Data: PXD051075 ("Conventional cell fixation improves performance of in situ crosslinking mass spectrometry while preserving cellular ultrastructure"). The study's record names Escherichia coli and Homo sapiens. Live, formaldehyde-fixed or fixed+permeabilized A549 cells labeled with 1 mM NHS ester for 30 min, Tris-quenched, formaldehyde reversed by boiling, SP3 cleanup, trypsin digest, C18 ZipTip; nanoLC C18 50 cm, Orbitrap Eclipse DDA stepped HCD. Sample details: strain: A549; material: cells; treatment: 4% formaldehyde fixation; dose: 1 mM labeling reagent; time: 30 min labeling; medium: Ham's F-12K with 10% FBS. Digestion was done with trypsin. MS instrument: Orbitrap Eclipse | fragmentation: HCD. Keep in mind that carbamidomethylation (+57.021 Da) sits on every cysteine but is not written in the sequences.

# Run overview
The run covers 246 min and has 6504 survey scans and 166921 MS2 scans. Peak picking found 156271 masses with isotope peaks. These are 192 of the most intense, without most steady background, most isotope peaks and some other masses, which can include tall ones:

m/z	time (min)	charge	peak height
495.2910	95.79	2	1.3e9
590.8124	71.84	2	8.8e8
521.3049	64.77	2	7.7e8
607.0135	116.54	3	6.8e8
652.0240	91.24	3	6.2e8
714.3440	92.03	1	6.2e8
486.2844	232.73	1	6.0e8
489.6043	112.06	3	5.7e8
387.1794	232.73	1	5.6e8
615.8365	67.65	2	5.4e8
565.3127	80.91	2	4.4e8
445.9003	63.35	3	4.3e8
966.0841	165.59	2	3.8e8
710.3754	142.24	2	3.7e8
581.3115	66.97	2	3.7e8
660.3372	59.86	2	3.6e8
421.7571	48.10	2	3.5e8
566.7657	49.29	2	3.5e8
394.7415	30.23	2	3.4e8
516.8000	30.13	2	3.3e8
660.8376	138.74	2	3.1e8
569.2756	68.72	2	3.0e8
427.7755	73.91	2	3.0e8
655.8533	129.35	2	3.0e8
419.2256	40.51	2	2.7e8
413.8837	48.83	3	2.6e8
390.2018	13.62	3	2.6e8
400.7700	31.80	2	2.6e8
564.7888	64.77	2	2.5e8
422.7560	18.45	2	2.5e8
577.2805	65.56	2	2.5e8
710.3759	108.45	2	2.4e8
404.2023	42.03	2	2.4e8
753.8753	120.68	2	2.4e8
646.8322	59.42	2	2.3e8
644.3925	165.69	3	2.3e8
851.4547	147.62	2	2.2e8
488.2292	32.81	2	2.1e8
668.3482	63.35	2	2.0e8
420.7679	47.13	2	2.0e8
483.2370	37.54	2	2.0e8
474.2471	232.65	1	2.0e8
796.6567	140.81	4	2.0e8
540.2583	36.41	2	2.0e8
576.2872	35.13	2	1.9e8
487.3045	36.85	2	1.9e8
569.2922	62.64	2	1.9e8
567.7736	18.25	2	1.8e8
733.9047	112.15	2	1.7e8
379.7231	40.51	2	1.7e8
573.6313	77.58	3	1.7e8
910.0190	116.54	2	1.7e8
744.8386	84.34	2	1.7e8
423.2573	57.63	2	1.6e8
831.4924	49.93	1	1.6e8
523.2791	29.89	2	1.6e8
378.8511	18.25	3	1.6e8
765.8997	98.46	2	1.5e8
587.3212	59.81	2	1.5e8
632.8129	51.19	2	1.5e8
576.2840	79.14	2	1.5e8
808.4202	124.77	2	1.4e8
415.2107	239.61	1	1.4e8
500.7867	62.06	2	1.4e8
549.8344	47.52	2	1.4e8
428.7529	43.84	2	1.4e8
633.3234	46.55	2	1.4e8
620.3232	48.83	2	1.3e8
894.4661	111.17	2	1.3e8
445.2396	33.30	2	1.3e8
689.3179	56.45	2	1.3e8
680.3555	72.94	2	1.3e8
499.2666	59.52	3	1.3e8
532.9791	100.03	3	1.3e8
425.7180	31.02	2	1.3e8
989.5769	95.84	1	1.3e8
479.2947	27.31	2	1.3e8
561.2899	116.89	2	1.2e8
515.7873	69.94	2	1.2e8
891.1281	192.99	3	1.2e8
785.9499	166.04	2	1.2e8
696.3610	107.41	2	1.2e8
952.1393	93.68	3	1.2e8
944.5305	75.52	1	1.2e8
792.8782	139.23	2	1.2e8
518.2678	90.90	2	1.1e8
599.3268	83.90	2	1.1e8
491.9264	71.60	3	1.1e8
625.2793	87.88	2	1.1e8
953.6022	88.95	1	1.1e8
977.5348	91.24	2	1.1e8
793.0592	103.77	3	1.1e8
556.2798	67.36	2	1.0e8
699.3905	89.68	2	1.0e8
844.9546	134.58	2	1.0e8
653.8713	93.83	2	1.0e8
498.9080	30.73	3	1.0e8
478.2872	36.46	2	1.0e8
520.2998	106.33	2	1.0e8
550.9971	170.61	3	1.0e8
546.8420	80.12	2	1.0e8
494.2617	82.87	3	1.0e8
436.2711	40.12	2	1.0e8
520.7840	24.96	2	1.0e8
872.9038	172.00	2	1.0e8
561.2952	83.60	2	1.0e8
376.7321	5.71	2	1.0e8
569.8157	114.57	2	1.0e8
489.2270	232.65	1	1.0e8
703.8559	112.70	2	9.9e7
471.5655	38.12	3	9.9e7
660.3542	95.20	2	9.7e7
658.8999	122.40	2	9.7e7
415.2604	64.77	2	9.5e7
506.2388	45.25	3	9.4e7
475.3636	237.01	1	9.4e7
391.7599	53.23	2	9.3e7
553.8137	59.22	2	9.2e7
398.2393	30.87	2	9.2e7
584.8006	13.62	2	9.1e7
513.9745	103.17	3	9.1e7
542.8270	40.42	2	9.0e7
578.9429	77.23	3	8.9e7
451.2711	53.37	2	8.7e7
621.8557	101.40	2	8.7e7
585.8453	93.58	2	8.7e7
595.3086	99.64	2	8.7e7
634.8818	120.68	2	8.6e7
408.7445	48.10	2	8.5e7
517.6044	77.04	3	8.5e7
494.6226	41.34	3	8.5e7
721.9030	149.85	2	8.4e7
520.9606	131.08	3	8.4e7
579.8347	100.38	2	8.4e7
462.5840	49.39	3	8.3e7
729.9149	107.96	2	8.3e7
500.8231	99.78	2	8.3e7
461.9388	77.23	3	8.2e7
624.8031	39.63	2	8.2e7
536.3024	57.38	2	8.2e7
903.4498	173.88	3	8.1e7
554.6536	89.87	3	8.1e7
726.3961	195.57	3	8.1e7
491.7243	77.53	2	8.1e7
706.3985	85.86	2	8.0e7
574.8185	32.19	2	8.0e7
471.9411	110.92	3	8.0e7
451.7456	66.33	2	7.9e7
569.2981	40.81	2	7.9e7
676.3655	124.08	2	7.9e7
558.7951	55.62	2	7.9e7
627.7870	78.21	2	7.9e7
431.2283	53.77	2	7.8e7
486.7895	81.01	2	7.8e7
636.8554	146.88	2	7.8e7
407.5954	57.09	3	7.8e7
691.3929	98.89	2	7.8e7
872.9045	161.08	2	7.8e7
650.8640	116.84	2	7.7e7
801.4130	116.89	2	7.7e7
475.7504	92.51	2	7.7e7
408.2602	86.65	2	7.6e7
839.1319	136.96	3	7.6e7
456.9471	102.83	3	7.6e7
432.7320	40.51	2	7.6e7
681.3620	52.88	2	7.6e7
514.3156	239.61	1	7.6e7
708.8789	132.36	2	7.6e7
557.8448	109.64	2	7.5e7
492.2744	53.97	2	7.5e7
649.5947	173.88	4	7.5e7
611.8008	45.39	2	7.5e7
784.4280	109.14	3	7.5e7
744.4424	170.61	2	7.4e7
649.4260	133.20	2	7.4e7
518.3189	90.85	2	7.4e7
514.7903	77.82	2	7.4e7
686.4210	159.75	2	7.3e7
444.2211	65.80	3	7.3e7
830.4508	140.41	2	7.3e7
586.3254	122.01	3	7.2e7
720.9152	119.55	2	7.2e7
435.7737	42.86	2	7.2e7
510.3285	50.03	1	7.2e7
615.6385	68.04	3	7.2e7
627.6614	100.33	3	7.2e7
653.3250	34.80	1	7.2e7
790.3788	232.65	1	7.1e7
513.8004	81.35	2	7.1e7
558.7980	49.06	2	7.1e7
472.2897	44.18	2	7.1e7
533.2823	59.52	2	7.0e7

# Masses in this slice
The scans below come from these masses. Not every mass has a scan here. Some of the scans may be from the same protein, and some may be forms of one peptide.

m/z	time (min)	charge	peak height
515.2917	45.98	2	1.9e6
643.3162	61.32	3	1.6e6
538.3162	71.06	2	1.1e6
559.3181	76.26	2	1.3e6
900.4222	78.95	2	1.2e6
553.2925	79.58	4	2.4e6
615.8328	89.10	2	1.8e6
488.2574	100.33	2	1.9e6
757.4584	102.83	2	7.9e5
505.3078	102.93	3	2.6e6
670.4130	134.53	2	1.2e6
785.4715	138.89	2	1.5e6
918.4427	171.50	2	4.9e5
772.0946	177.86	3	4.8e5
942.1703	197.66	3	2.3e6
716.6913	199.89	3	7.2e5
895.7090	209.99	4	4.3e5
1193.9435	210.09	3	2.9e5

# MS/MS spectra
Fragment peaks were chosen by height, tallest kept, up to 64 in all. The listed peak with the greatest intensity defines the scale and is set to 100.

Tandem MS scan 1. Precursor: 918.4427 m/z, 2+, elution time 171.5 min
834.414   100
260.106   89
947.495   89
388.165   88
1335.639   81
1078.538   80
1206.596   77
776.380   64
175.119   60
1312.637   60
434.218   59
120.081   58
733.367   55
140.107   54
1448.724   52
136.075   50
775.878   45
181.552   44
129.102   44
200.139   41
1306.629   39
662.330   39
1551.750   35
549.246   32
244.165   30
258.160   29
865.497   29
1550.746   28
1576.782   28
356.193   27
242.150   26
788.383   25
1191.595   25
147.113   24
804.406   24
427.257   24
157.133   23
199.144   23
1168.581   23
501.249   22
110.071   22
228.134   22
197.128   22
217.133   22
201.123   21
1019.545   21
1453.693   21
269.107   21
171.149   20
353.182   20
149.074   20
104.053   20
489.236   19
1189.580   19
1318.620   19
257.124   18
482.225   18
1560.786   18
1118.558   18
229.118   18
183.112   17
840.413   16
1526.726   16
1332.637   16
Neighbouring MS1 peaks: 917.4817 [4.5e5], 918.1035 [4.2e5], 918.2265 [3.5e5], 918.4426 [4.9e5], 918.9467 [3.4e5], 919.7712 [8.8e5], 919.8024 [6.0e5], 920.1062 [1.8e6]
Best match: MQQLEQMLTALDQMR, probability 99%
Source protein: Signal transducer and activator of transcription 3 (STAT3, P40763)
Marked peaks:
834.414,y7
260.106,b2
947.495,y8
388.165,b3
1335.639,y11
1078.538,y9
1206.596,y10
175.119,y1
434.218,y3
733.367,y6
1448.724,y12
662.330,y5
549.246,y4
1576.782,y13
242.150,internal QL
501.249,b4
201.123,internal LD-CO
104.053,imm(M)
1189.580,y10-NH3
1318.620,y11-NH3
257.124,internal QQ
229.118,internal LD

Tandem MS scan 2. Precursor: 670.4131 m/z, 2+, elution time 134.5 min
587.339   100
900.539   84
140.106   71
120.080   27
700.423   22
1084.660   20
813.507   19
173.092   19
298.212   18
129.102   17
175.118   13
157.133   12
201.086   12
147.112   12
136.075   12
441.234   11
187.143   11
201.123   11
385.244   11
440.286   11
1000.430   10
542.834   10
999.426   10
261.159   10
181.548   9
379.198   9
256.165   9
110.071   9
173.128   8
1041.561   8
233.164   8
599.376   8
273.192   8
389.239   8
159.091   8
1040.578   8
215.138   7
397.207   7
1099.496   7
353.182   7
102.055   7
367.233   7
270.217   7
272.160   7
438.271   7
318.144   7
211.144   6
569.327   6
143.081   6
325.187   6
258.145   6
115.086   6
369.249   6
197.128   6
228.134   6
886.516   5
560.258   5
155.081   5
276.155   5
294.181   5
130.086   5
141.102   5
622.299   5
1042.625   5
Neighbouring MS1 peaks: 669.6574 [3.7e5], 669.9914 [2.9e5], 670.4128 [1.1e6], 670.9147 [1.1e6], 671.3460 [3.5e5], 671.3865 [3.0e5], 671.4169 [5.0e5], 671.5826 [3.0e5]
Best match: AALK(+56.03)SLIPTLEK, probability 90%
Source protein: Pumilio homolog 3 (PUM3, Q15397)
Marked peaks:
587.339,y5
900.539,y8
700.423,y6
1084.660,y9
813.507,y7
298.212,internal LK(+56.03)
129.102,y1-H2O
147.112,y1
441.234,internal PTLE
187.143,internal TL-CO
201.123,internal SL
385.244,internal LK(+56.03)S
440.286,b4
542.834,y9^2
256.165,b3
173.128,internal SL-CO
599.376,y10^2
389.239,y3
215.138,internal TL
102.055,imm(E)
367.233,internal LK(+56.03)S-H2O
270.217,internal LK(+56.03)-CO
272.160,internal K(+56.03)S
211.144,internal IP
569.327,y5-H2O
143.081,b2
258.145,y2-H2O
115.086,a2
369.249,internal ALK(+56.03)
197.128,internal TL-H2O
276.155,y2
130.086,y1-NH3

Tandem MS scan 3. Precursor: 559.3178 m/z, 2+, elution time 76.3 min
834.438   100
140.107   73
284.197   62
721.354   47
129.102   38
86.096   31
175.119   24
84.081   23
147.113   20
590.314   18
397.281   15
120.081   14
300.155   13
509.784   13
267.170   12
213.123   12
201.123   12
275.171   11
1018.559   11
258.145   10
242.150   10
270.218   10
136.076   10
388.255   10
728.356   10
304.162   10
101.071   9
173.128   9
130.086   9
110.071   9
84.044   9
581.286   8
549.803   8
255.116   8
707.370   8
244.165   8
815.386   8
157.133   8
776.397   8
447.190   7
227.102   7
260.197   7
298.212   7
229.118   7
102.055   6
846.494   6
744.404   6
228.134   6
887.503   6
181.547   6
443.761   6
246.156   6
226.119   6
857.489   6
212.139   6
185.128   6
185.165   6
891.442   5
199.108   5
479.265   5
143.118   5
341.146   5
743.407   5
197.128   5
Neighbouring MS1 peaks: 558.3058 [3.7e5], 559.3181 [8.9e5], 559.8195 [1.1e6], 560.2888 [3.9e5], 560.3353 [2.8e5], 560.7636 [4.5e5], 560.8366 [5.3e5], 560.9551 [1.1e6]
Best match: VK(+56.03)LMSDLQK, probability 90%
Source protein: Pumilio homolog 3 (PUM3, Q15397)
Marked peaks:
834.438,y7
284.197,b2
721.354,y6
129.102,y1-H2O
86.096,imm(L/I)
84.081,imm(K-NH3)
147.113,y1
590.314,y5
397.281,b3
509.784,y8^2
267.170,b2-NH3
201.123,internal DL-CO
275.171,y2
1018.559,y8
258.145,y2-NH3
242.150,internal LQ
270.218,internal K(+56.03)L-CO
388.255,y3
101.071,imm(Q)
130.086,y1-NH3
84.044,imm(Q-NH3)
447.190,internal LMSD
298.212,internal K(+56.03)L
229.118,internal DL

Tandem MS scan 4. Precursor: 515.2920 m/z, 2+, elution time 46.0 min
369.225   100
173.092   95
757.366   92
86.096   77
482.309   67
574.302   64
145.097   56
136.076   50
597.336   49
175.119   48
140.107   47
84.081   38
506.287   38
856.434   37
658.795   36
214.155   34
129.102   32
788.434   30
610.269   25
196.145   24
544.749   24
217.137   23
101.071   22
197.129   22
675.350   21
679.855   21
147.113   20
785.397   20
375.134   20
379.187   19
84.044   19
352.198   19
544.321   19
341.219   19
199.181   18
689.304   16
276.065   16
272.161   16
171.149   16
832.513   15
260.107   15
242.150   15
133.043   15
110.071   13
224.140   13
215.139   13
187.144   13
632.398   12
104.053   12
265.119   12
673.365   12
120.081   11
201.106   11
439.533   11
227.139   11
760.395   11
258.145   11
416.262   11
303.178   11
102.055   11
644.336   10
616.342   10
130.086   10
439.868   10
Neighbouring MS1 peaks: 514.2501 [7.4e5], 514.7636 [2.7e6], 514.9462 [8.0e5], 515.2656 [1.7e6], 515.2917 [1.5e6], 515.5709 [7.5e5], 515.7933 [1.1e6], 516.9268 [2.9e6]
Best match: QILTPMAQK, probability 99%
Source protein: Pumilio homolog 3 (PUM3, Q15397)
Marked peaks:
86.096,imm(L/I)
574.302,y5
84.081,imm(K-NH3)
506.287,precursor-H2O^2
214.155,a2
129.102,y1-H2O
788.434,y7
101.071,a1
675.350,y6
147.113,y1
84.044,imm(Q-NH3)
242.150,b2
224.140,b2-H2O
104.053,imm(M)
258.145,y2-NH3
130.086,y1-NH3
Likely interfering peptide: TAVCDIPPR/2 at m/z 514.76, with b2 173.092, y1 175.119, b3 272.161, y3 369.225, y4 482.309, y5 597.336, y6 757.366, y7 856.434

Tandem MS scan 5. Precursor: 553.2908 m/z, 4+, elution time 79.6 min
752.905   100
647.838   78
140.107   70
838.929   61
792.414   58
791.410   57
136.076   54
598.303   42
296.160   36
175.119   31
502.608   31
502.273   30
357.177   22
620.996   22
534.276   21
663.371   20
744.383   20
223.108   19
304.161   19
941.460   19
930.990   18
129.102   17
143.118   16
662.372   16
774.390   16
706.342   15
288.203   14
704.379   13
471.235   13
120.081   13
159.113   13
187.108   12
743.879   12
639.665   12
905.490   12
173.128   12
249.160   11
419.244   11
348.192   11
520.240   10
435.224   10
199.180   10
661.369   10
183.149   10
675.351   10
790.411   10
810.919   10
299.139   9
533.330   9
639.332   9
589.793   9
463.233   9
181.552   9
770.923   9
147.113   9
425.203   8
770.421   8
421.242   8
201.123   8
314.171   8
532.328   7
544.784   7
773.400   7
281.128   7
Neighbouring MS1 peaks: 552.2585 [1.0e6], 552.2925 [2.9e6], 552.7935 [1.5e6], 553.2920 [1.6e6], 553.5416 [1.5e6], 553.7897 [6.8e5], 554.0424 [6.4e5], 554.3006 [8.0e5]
Best match: VSYK(+56.03)GDPIVQHRPMLEER, probability 90%
Source protein: Signal transducer and activator of transcription 3 (STAT3, P40763)
Marked peaks:
752.905,y12^2
647.838,y10^2
838.929,y14^2
136.076,imm(Y)
598.303,y9^2
296.160,b5^2
175.119,y1
502.608,y12^3 isotope
502.273,y12^3
357.177,internal K(+56.03)GD
620.996,y15^3
534.276,y8^2
304.161,y2
930.990,y15^2
706.342,b6
704.379,y11^2
159.113,a2
187.108,b2
348.192,internal YK(+56.03)
520.240,internal YK(+56.03)GD
435.224,internal SYK(+56.03)
675.351,y16^3
589.793,y9-NH3^2

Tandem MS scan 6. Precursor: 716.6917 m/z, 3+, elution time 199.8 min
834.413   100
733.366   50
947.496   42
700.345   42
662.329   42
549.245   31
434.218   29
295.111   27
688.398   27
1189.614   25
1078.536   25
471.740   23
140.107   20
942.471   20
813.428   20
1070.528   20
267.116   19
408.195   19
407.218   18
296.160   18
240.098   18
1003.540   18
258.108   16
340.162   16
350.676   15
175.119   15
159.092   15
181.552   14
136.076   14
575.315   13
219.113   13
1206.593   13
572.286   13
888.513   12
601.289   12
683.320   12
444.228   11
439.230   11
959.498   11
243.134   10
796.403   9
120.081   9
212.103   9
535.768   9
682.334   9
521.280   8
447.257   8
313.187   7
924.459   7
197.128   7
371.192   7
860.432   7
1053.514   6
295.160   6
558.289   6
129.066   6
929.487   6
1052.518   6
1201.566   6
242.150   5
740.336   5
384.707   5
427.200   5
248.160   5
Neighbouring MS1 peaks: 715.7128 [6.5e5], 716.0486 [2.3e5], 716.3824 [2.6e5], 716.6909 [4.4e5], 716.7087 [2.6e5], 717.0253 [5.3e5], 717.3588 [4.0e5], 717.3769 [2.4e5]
Against scan 1, this peptide measures about 312.18 Da heavier. The peaks in common include that scan's y3, y4, y5, y6, y7, y8, y9 and y10. Moved by the same mass: scan 1's b2 to 572.286 (b4 here), b3 to 700.345 (b5 here), b4 to 813.428 (b6 here).
Best match: QK(+56.03)MQQLEQMLTALDQMR, probability 80%
Source protein: Signal transducer and activator of transcription 3 (STAT3, P40763), if the peptide is right
Marked peaks:
834.413,y7
733.366,y6
947.496,y8
700.345,b5
662.329,y5
549.245,y4
434.218,y3
1078.536,y9
471.740,b7^2
942.471,b7
813.428,b6
1070.528,b8
407.218,b6^2
296.160,b2-NH3
240.098,internal EQ-H2O
258.108,internal EQ
350.676,b5^2
175.119,y1
1206.593,y10
572.286,b4
601.289,b9^2
683.320,b5-NH3
444.228,b3
243.134,internal LE
796.403,b6-NH3
535.768,b8^2
682.334,b5-H2O
313.187,b2
924.459,b7-H2O
371.192,internal QLE
1053.514,b8-H2O isotope
929.487,y8-H2O
1052.518,b8-H2O
1201.566,b9
242.150,internal QL
427.200,b3-NH3

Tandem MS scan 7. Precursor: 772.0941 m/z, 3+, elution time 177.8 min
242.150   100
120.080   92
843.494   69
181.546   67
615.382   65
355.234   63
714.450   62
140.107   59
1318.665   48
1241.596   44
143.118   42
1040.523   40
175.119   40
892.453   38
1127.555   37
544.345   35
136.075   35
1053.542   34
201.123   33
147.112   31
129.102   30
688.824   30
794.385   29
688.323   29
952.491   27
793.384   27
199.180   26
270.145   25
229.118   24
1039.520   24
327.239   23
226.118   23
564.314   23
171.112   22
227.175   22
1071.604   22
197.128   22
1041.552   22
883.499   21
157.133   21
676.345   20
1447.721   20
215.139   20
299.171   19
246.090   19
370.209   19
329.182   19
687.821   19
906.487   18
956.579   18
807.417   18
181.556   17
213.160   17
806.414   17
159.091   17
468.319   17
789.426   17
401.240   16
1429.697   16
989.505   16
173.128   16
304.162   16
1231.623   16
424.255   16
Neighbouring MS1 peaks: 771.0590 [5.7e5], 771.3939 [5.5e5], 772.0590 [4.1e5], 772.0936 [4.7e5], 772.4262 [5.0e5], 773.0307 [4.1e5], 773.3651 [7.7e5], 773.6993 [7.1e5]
Best match: GAIILSSLLQSCDLEVANK(+56.03)VK, probability 90%
Source protein: Pumilio homolog 3 (PUM3, Q15397)
Marked peaks:
242.150,b3
843.494,y7
615.382,y5
355.234,b4
714.450,y6
1318.665,y11
544.345,y4
147.112,y1
129.102,y1-H2O
327.239,a4
1071.604,y9
370.209,internal ANK(+56.03)
329.182,internal LQS
956.579,y8
468.319,b5
401.240,internal ILSS
1429.697,y12-NH3
1231.623,y10

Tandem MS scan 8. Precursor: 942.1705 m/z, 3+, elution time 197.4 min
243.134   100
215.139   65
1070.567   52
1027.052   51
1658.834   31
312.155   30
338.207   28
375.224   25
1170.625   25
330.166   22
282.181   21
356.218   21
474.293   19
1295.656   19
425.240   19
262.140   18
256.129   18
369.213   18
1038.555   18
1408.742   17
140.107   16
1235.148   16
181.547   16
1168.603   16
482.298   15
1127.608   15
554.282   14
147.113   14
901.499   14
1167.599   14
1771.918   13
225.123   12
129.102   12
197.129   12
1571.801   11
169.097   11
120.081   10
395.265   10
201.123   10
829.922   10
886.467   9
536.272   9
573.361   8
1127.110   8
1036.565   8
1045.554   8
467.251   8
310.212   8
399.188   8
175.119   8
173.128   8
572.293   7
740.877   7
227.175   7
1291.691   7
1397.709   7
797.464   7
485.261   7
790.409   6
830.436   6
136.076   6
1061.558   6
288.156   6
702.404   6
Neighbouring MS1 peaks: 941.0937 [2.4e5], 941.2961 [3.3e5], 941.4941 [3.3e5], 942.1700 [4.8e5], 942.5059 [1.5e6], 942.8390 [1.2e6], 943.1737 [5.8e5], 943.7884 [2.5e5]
Best match: ELLESISPALLSYLQEHAQEVVLDK, probability 99%
Source protein: Pumilio homolog 3 (PUM3, Q15397)
Marked peaks:
243.134,b2
215.139,a2
1070.567,y19^2
1027.052,y18^2
1658.834,y14
312.155,internal LES-H2O
338.207,b3-H2O
375.224,y3
1170.625,y21^2
330.166,internal LES
282.181,internal PAL
356.218,b3
474.293,y4
1295.656,y11
262.140,y2
256.129,internal SPA
369.213,internal ISPA
1038.555,y9
1408.742,y12
1235.148,y22^2
1168.603,y10 isotope
482.298,internal PALLS
1127.608,y20^2 isotope
554.282,b5-H2O
147.113,y1
901.499,y8
1167.599,y10
1771.918,y15
225.123,b2-H2O
129.102,y1-H2O
1571.801,y13
169.097,internal PA
395.265,internal PALL
201.123,internal SI
829.922,y14^2
886.467,y15^2
573.361,y5
1127.110,y20^2
467.251,b4-H2O
173.128,internal SI-CO
572.293,b5
227.175,internal LL
1291.691,y23^2
485.261,b4
136.076,imm(Y)
1061.558,y19-H2O^2
288.156,internal SIS
702.404,y6

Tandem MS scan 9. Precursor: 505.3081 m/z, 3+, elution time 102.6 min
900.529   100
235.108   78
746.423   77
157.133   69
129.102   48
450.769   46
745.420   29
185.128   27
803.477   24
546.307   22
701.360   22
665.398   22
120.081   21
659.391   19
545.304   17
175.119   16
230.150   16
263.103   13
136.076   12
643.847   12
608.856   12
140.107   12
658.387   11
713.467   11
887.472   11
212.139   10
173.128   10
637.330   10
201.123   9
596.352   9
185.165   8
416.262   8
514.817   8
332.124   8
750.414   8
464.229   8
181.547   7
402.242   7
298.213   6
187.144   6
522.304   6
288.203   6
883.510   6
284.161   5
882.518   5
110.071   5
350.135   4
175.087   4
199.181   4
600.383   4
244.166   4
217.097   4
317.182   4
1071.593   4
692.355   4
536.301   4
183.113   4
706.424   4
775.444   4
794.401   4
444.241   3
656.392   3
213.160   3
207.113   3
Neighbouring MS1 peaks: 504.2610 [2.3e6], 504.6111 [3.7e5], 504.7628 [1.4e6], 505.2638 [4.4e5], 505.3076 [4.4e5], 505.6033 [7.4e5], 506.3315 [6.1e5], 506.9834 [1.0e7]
Best match: AILSTKPPGTFLLR, probability 99%
Source protein: Signal transducer and activator of transcription 3 (STAT3, P40763)
Marked peaks:
900.529,y8
157.133,a2
450.769,y8^2
185.128,b2
803.477,y7
665.398,y12^2
120.081,imm(F)
175.119,y1
608.856,y11^2
514.817,y9^2
402.242,y7^2
298.213,b3
288.203,y2
883.510,y8-NH3
882.518,y8-H2O
317.182,internal STK
706.424,y6
656.392,y12-H2O^2
Likely interfering peptide: DFSLEQLR/2 at m/z 504.26, with b2 263.103, b3 350.135, y3 416.262, y4 545.304, y5 658.387, y6 745.420

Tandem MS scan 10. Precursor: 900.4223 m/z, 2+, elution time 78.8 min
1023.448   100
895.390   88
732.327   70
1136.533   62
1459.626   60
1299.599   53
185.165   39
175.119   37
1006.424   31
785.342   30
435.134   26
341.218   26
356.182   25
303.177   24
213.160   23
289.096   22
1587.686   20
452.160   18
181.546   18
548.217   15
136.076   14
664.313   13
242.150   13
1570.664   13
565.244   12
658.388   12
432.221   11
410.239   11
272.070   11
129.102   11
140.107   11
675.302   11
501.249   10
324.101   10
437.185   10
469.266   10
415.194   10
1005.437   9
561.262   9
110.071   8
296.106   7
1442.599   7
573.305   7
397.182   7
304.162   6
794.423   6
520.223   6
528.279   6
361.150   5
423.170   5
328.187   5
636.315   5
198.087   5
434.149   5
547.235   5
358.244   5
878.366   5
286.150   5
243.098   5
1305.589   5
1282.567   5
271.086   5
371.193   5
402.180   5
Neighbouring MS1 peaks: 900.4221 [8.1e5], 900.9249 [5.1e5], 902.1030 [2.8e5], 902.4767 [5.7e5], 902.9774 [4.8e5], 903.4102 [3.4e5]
Best match: VIQCYIQYGNEEQR, probability 99%
Source protein: Pumilio homolog 3 (PUM3, Q15397)
Marked peaks:
1023.448,y8
895.390,y7
732.327,y6
1136.533,y9
1459.626,y11
1299.599,y10
185.165,a2
175.119,y1
1006.424,y8-NH3
785.342,y12-H2O^2
341.218,b3
303.177,y2
213.160,b2
289.096,internal QC
1587.686,y12
452.160,internal QCY
136.076,imm(Y)
664.313,b5
242.150,internal IQ
1570.664,y12-NH3
565.244,internal IQCY
432.221,y3
675.302,y5
501.249,b4
324.101,internal CY
437.185,internal CYI
415.194,y3-NH3
1005.437,y8-H2O
561.262,y4
296.106,internal CY-CO
1442.599,y11-NH3
636.315,a5
878.366,y7-NH3
286.150,y2-NH3
1282.567,y10-NH3
402.180,internal IQC

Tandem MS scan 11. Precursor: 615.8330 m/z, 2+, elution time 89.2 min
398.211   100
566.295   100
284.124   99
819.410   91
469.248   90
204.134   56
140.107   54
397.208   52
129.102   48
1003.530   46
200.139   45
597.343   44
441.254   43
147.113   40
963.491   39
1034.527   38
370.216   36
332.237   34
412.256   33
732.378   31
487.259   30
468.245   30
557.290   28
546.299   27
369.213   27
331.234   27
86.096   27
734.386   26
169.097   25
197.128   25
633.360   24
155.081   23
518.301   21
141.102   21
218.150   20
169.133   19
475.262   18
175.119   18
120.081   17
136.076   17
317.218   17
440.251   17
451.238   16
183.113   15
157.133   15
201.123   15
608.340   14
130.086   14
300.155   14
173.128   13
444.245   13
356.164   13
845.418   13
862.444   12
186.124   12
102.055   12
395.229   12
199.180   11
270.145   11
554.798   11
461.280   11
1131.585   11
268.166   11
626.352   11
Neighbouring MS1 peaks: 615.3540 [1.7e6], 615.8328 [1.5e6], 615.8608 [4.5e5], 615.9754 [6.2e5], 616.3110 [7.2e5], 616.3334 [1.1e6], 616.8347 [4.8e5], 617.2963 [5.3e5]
Best match: NLK(+56.03)SWASVNR, probability 90%
Source protein: Pumilio homolog 3 (PUM3, Q15397)
Marked peaks:
819.410,y7
1003.530,y8
200.139,a2
370.216,y3-H2O
412.256,b3
732.378,y6
546.299,y5
86.096,imm(L/I)
475.262,y4
175.119,y1
395.229,b3-NH3

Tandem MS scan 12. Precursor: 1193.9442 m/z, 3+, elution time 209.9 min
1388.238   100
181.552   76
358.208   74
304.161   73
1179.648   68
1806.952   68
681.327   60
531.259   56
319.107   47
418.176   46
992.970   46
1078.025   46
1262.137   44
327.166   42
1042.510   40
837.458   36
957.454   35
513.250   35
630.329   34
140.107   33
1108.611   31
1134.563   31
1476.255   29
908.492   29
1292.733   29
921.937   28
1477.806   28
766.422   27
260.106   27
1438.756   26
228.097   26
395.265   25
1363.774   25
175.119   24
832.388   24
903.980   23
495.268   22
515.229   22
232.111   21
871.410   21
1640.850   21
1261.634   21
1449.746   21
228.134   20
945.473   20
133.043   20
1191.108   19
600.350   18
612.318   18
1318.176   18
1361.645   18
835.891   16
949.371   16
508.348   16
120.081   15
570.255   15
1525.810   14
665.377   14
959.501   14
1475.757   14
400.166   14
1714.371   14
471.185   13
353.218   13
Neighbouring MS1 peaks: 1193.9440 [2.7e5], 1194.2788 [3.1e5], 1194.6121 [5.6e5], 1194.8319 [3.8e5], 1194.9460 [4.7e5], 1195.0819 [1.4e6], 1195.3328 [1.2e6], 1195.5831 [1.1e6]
Best match: SACVLVSDILGSATGDVQPTMNAIASLAATGLHPGGK, probability 99%
Source protein: Pumilio homolog 3 (PUM3, Q15397)
Marked peaks:
358.208,y4
1179.648,y13
1806.952,y19
531.259,b5
319.107,b3
418.176,b4
1262.137,y27^2 isotope
327.166,internal QPT
837.458,y9
513.250,b5-H2O
630.329,b6
1108.611,y12
1476.255,y31^2 isotope
908.492,y10
1292.733,y14
1477.806,y16
766.422,y8
260.106,internal CV
1363.774,y15
832.388,b8
903.980,y19^2
495.268,y5
515.229,internal PTMNA
232.111,internal CV-CO
1261.634,y27^2
228.134,internal VQ
945.473,b9
133.043,imm(C(cam))
612.318,b6-H2O
1318.176,y28^2
665.377,y7
959.501,y20-NH3^2
1475.757,y31^2
400.166,b4-H2O

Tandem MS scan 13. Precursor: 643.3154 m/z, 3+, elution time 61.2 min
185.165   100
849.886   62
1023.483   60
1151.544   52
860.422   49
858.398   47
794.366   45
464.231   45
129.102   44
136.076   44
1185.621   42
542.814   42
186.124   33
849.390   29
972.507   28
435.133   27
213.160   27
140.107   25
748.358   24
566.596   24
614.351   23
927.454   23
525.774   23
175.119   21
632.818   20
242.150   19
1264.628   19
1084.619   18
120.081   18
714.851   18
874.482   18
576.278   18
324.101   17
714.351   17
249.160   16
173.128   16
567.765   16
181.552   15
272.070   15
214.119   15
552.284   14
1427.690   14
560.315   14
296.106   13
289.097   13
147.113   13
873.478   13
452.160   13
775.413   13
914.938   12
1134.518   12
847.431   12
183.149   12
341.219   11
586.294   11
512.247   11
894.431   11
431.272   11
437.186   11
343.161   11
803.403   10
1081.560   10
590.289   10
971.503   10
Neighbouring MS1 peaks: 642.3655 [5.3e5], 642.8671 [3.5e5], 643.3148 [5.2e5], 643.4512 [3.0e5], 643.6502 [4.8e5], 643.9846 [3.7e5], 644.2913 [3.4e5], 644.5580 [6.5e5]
Relative to scan 10, this peptide measures about 128.09 Da heavier. Shared peaks include that scan's b2 and b3. Shifted by that mass: that scan's y2 to 431.272 (y3 here), y3 to 560.315 (y4 here), y5 to 803.403 (y6 here), y6 to 860.422 (y7 here), y7 to 1023.483 (y8 here).
Best match: VIQCYIQYGNEEQRK, probability 99%
Source protein: Pumilio homolog 3 (PUM3, Q15397)
Marked peaks:
185.165,a2
849.886,y13-NH3^2
1023.483,y8
1151.544,y9
860.422,y7
858.398,y13^2
794.366,y12^2
129.102,y1-H2O
136.076,imm(Y)
849.390,y13-H2O^2
213.160,b2
632.818,y10^2
242.150,internal IQ
1264.628,y10
714.851,y11^2 isotope
576.278,y9^2
324.101,internal CY
714.351,y11^2
567.765,y9-NH3^2
1427.690,y11
560.315,y4
296.106,internal CY-CO
289.097,internal QC
147.113,y1
452.160,internal QCY
914.938,y14^2
1134.518,y9-NH3
341.219,b3
512.247,y8^2
431.272,y3
437.186,internal CYI
803.403,y6

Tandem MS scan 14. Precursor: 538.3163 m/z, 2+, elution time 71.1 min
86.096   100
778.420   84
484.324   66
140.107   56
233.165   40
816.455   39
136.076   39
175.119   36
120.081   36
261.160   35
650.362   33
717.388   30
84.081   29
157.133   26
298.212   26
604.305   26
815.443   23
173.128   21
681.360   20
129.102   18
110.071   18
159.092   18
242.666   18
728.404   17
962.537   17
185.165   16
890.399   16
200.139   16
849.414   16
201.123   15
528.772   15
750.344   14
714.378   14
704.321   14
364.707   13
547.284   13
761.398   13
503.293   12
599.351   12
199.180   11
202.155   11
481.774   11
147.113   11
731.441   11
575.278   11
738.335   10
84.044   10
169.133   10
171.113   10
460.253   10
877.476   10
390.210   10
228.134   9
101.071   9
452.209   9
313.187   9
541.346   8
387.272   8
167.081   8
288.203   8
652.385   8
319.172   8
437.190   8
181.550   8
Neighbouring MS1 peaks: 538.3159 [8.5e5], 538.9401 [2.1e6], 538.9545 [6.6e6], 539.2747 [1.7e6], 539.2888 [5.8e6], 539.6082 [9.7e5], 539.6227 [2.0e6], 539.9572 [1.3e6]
Best match: IK(+56.03)QFLQSR, probability 90%
Source protein: Signal transducer and activator of transcription 3 (STAT3, P40763)
Marked peaks:
86.096,imm(L/I)
778.420,y6
175.119,y1
120.081,imm(F)
650.362,y5
298.212,b2
962.537,y7
761.398,y6-NH3
503.293,y4
481.774,y7^2
84.044,imm(Q-NH3)
460.253,internal K(+56.03)QF
390.210,y3
101.071,imm(Q)

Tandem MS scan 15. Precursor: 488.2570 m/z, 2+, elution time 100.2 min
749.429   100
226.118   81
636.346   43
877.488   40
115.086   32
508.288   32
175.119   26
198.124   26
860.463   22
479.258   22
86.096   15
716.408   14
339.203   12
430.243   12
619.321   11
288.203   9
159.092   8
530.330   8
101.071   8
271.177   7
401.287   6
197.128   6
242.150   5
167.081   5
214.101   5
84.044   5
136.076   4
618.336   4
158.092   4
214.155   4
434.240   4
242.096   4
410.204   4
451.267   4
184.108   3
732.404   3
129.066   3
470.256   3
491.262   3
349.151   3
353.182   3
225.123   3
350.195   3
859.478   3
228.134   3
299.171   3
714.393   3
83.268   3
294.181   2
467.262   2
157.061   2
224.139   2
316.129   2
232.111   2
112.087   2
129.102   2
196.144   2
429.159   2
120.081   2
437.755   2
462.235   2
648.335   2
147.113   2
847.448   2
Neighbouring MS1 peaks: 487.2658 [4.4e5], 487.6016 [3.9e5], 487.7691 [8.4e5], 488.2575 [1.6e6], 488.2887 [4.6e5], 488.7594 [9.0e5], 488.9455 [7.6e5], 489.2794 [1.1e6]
Best match: QMWEILR, probability 99%
Source protein: Pumilio homolog 3 (PUM3, Q15397)
Marked peaks:
175.119,y1
86.096,imm(L/I)
716.408,y5
288.203,y2
159.092,imm(W)
530.330,y4
101.071,a1
271.177,y2-NH3
401.287,y3
84.044,imm(E-H2O)
158.092,y1-NH3
242.096,b2-H2O
350.195,y5-NH3^2
232.111,a2
112.087,imm(R-NH3)
429.159,b3-NH3
847.448,y6

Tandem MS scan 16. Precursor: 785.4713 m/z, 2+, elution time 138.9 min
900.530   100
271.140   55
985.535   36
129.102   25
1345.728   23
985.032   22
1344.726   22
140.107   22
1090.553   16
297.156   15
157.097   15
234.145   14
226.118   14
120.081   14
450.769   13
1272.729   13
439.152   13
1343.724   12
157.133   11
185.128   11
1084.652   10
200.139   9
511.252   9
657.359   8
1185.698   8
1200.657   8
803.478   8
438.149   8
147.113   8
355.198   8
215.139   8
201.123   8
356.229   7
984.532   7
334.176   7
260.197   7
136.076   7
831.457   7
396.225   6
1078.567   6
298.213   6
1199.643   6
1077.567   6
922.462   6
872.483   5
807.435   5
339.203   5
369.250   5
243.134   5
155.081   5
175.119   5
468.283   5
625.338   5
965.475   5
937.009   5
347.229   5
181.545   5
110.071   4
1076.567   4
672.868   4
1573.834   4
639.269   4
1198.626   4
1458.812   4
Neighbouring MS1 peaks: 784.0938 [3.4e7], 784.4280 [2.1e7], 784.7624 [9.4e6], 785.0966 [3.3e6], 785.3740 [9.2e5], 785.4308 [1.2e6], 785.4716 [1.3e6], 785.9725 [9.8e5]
Compared with scan 9, the neutral mass is about 56.03 Da heavier. Shared peaks include scan 9's b2, b3, y1, y7, y8 and y8^2.
Best match: AILSTK(+56.03)PPGTFLLR, probability 90%
Source protein: Signal transducer and activator of transcription 3 (STAT3, P40763)
Marked peaks:
900.530,y8
120.081,imm(F)
450.769,y8^2
1272.729,y11
157.133,a2
185.128,b2
1084.652,y9
1185.698,y10
803.478,y7
298.213,b3
175.119,y1
468.283,b5-H2O

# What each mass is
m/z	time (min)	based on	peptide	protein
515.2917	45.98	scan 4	QILTPMAQK	PUM3
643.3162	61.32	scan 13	VIQCYIQYGNEEQRK	PUM3
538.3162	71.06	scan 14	IK(+56.03)QFLQSR	STAT3
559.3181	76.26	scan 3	VK(+56.03)LMSDLQK	PUM3
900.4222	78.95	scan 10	VIQCYIQYGNEEQR	PUM3
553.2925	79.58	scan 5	VSYK(+56.03)GDPIVQHRPMLEER	STAT3
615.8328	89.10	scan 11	NLK(+56.03)SWASVNR	PUM3
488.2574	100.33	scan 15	QMWEILR	PUM3
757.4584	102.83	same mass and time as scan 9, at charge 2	AILSTKPPGTFLLR	STAT3
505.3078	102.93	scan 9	AILSTKPPGTFLLR	STAT3
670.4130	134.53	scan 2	AALK(+56.03)SLIPTLEK	PUM3
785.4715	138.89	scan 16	AILSTK(+56.03)PPGTFLLR	STAT3
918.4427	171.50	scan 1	MQQLEQMLTALDQMR	STAT3
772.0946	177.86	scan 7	GAIILSSLLQSCDLEVANK(+56.03)VK	PUM3
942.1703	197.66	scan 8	ELLESISPALLSYLQEHAQEVVLDK	PUM3
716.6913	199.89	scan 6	QK(+56.03)MQQLEQMLTALDQMR (uncertain)	STAT3, if the peptide is right
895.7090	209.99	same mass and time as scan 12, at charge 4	SACVLVSDILGSATGDVQPTMNAIASLAATGLHPGGK	PUM3
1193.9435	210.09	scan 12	SACVLVSDILGSATGDVQPTMNAIASLAATGLHPGGK	PUM3

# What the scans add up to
- Scans 1, 5, 9, 14 and 16: 4 peptides of Signal transducer and activator of transcription 3 (STAT3, P40763). These scans cover residues 86-93, 200-214, 291-308 and 596-609 of its 770 residues. Scan 6 may belong here too.
- Scans 2, 3, 4, 7, 8, 10, 11, 12, 13 and 15: 10 peptides of Pumilio homolog 3 (PUM3, Q15397). These scans cover residues 140-146, 156-164, 182-196, 311-319, 481-542 and 589-631 of its 648 residues.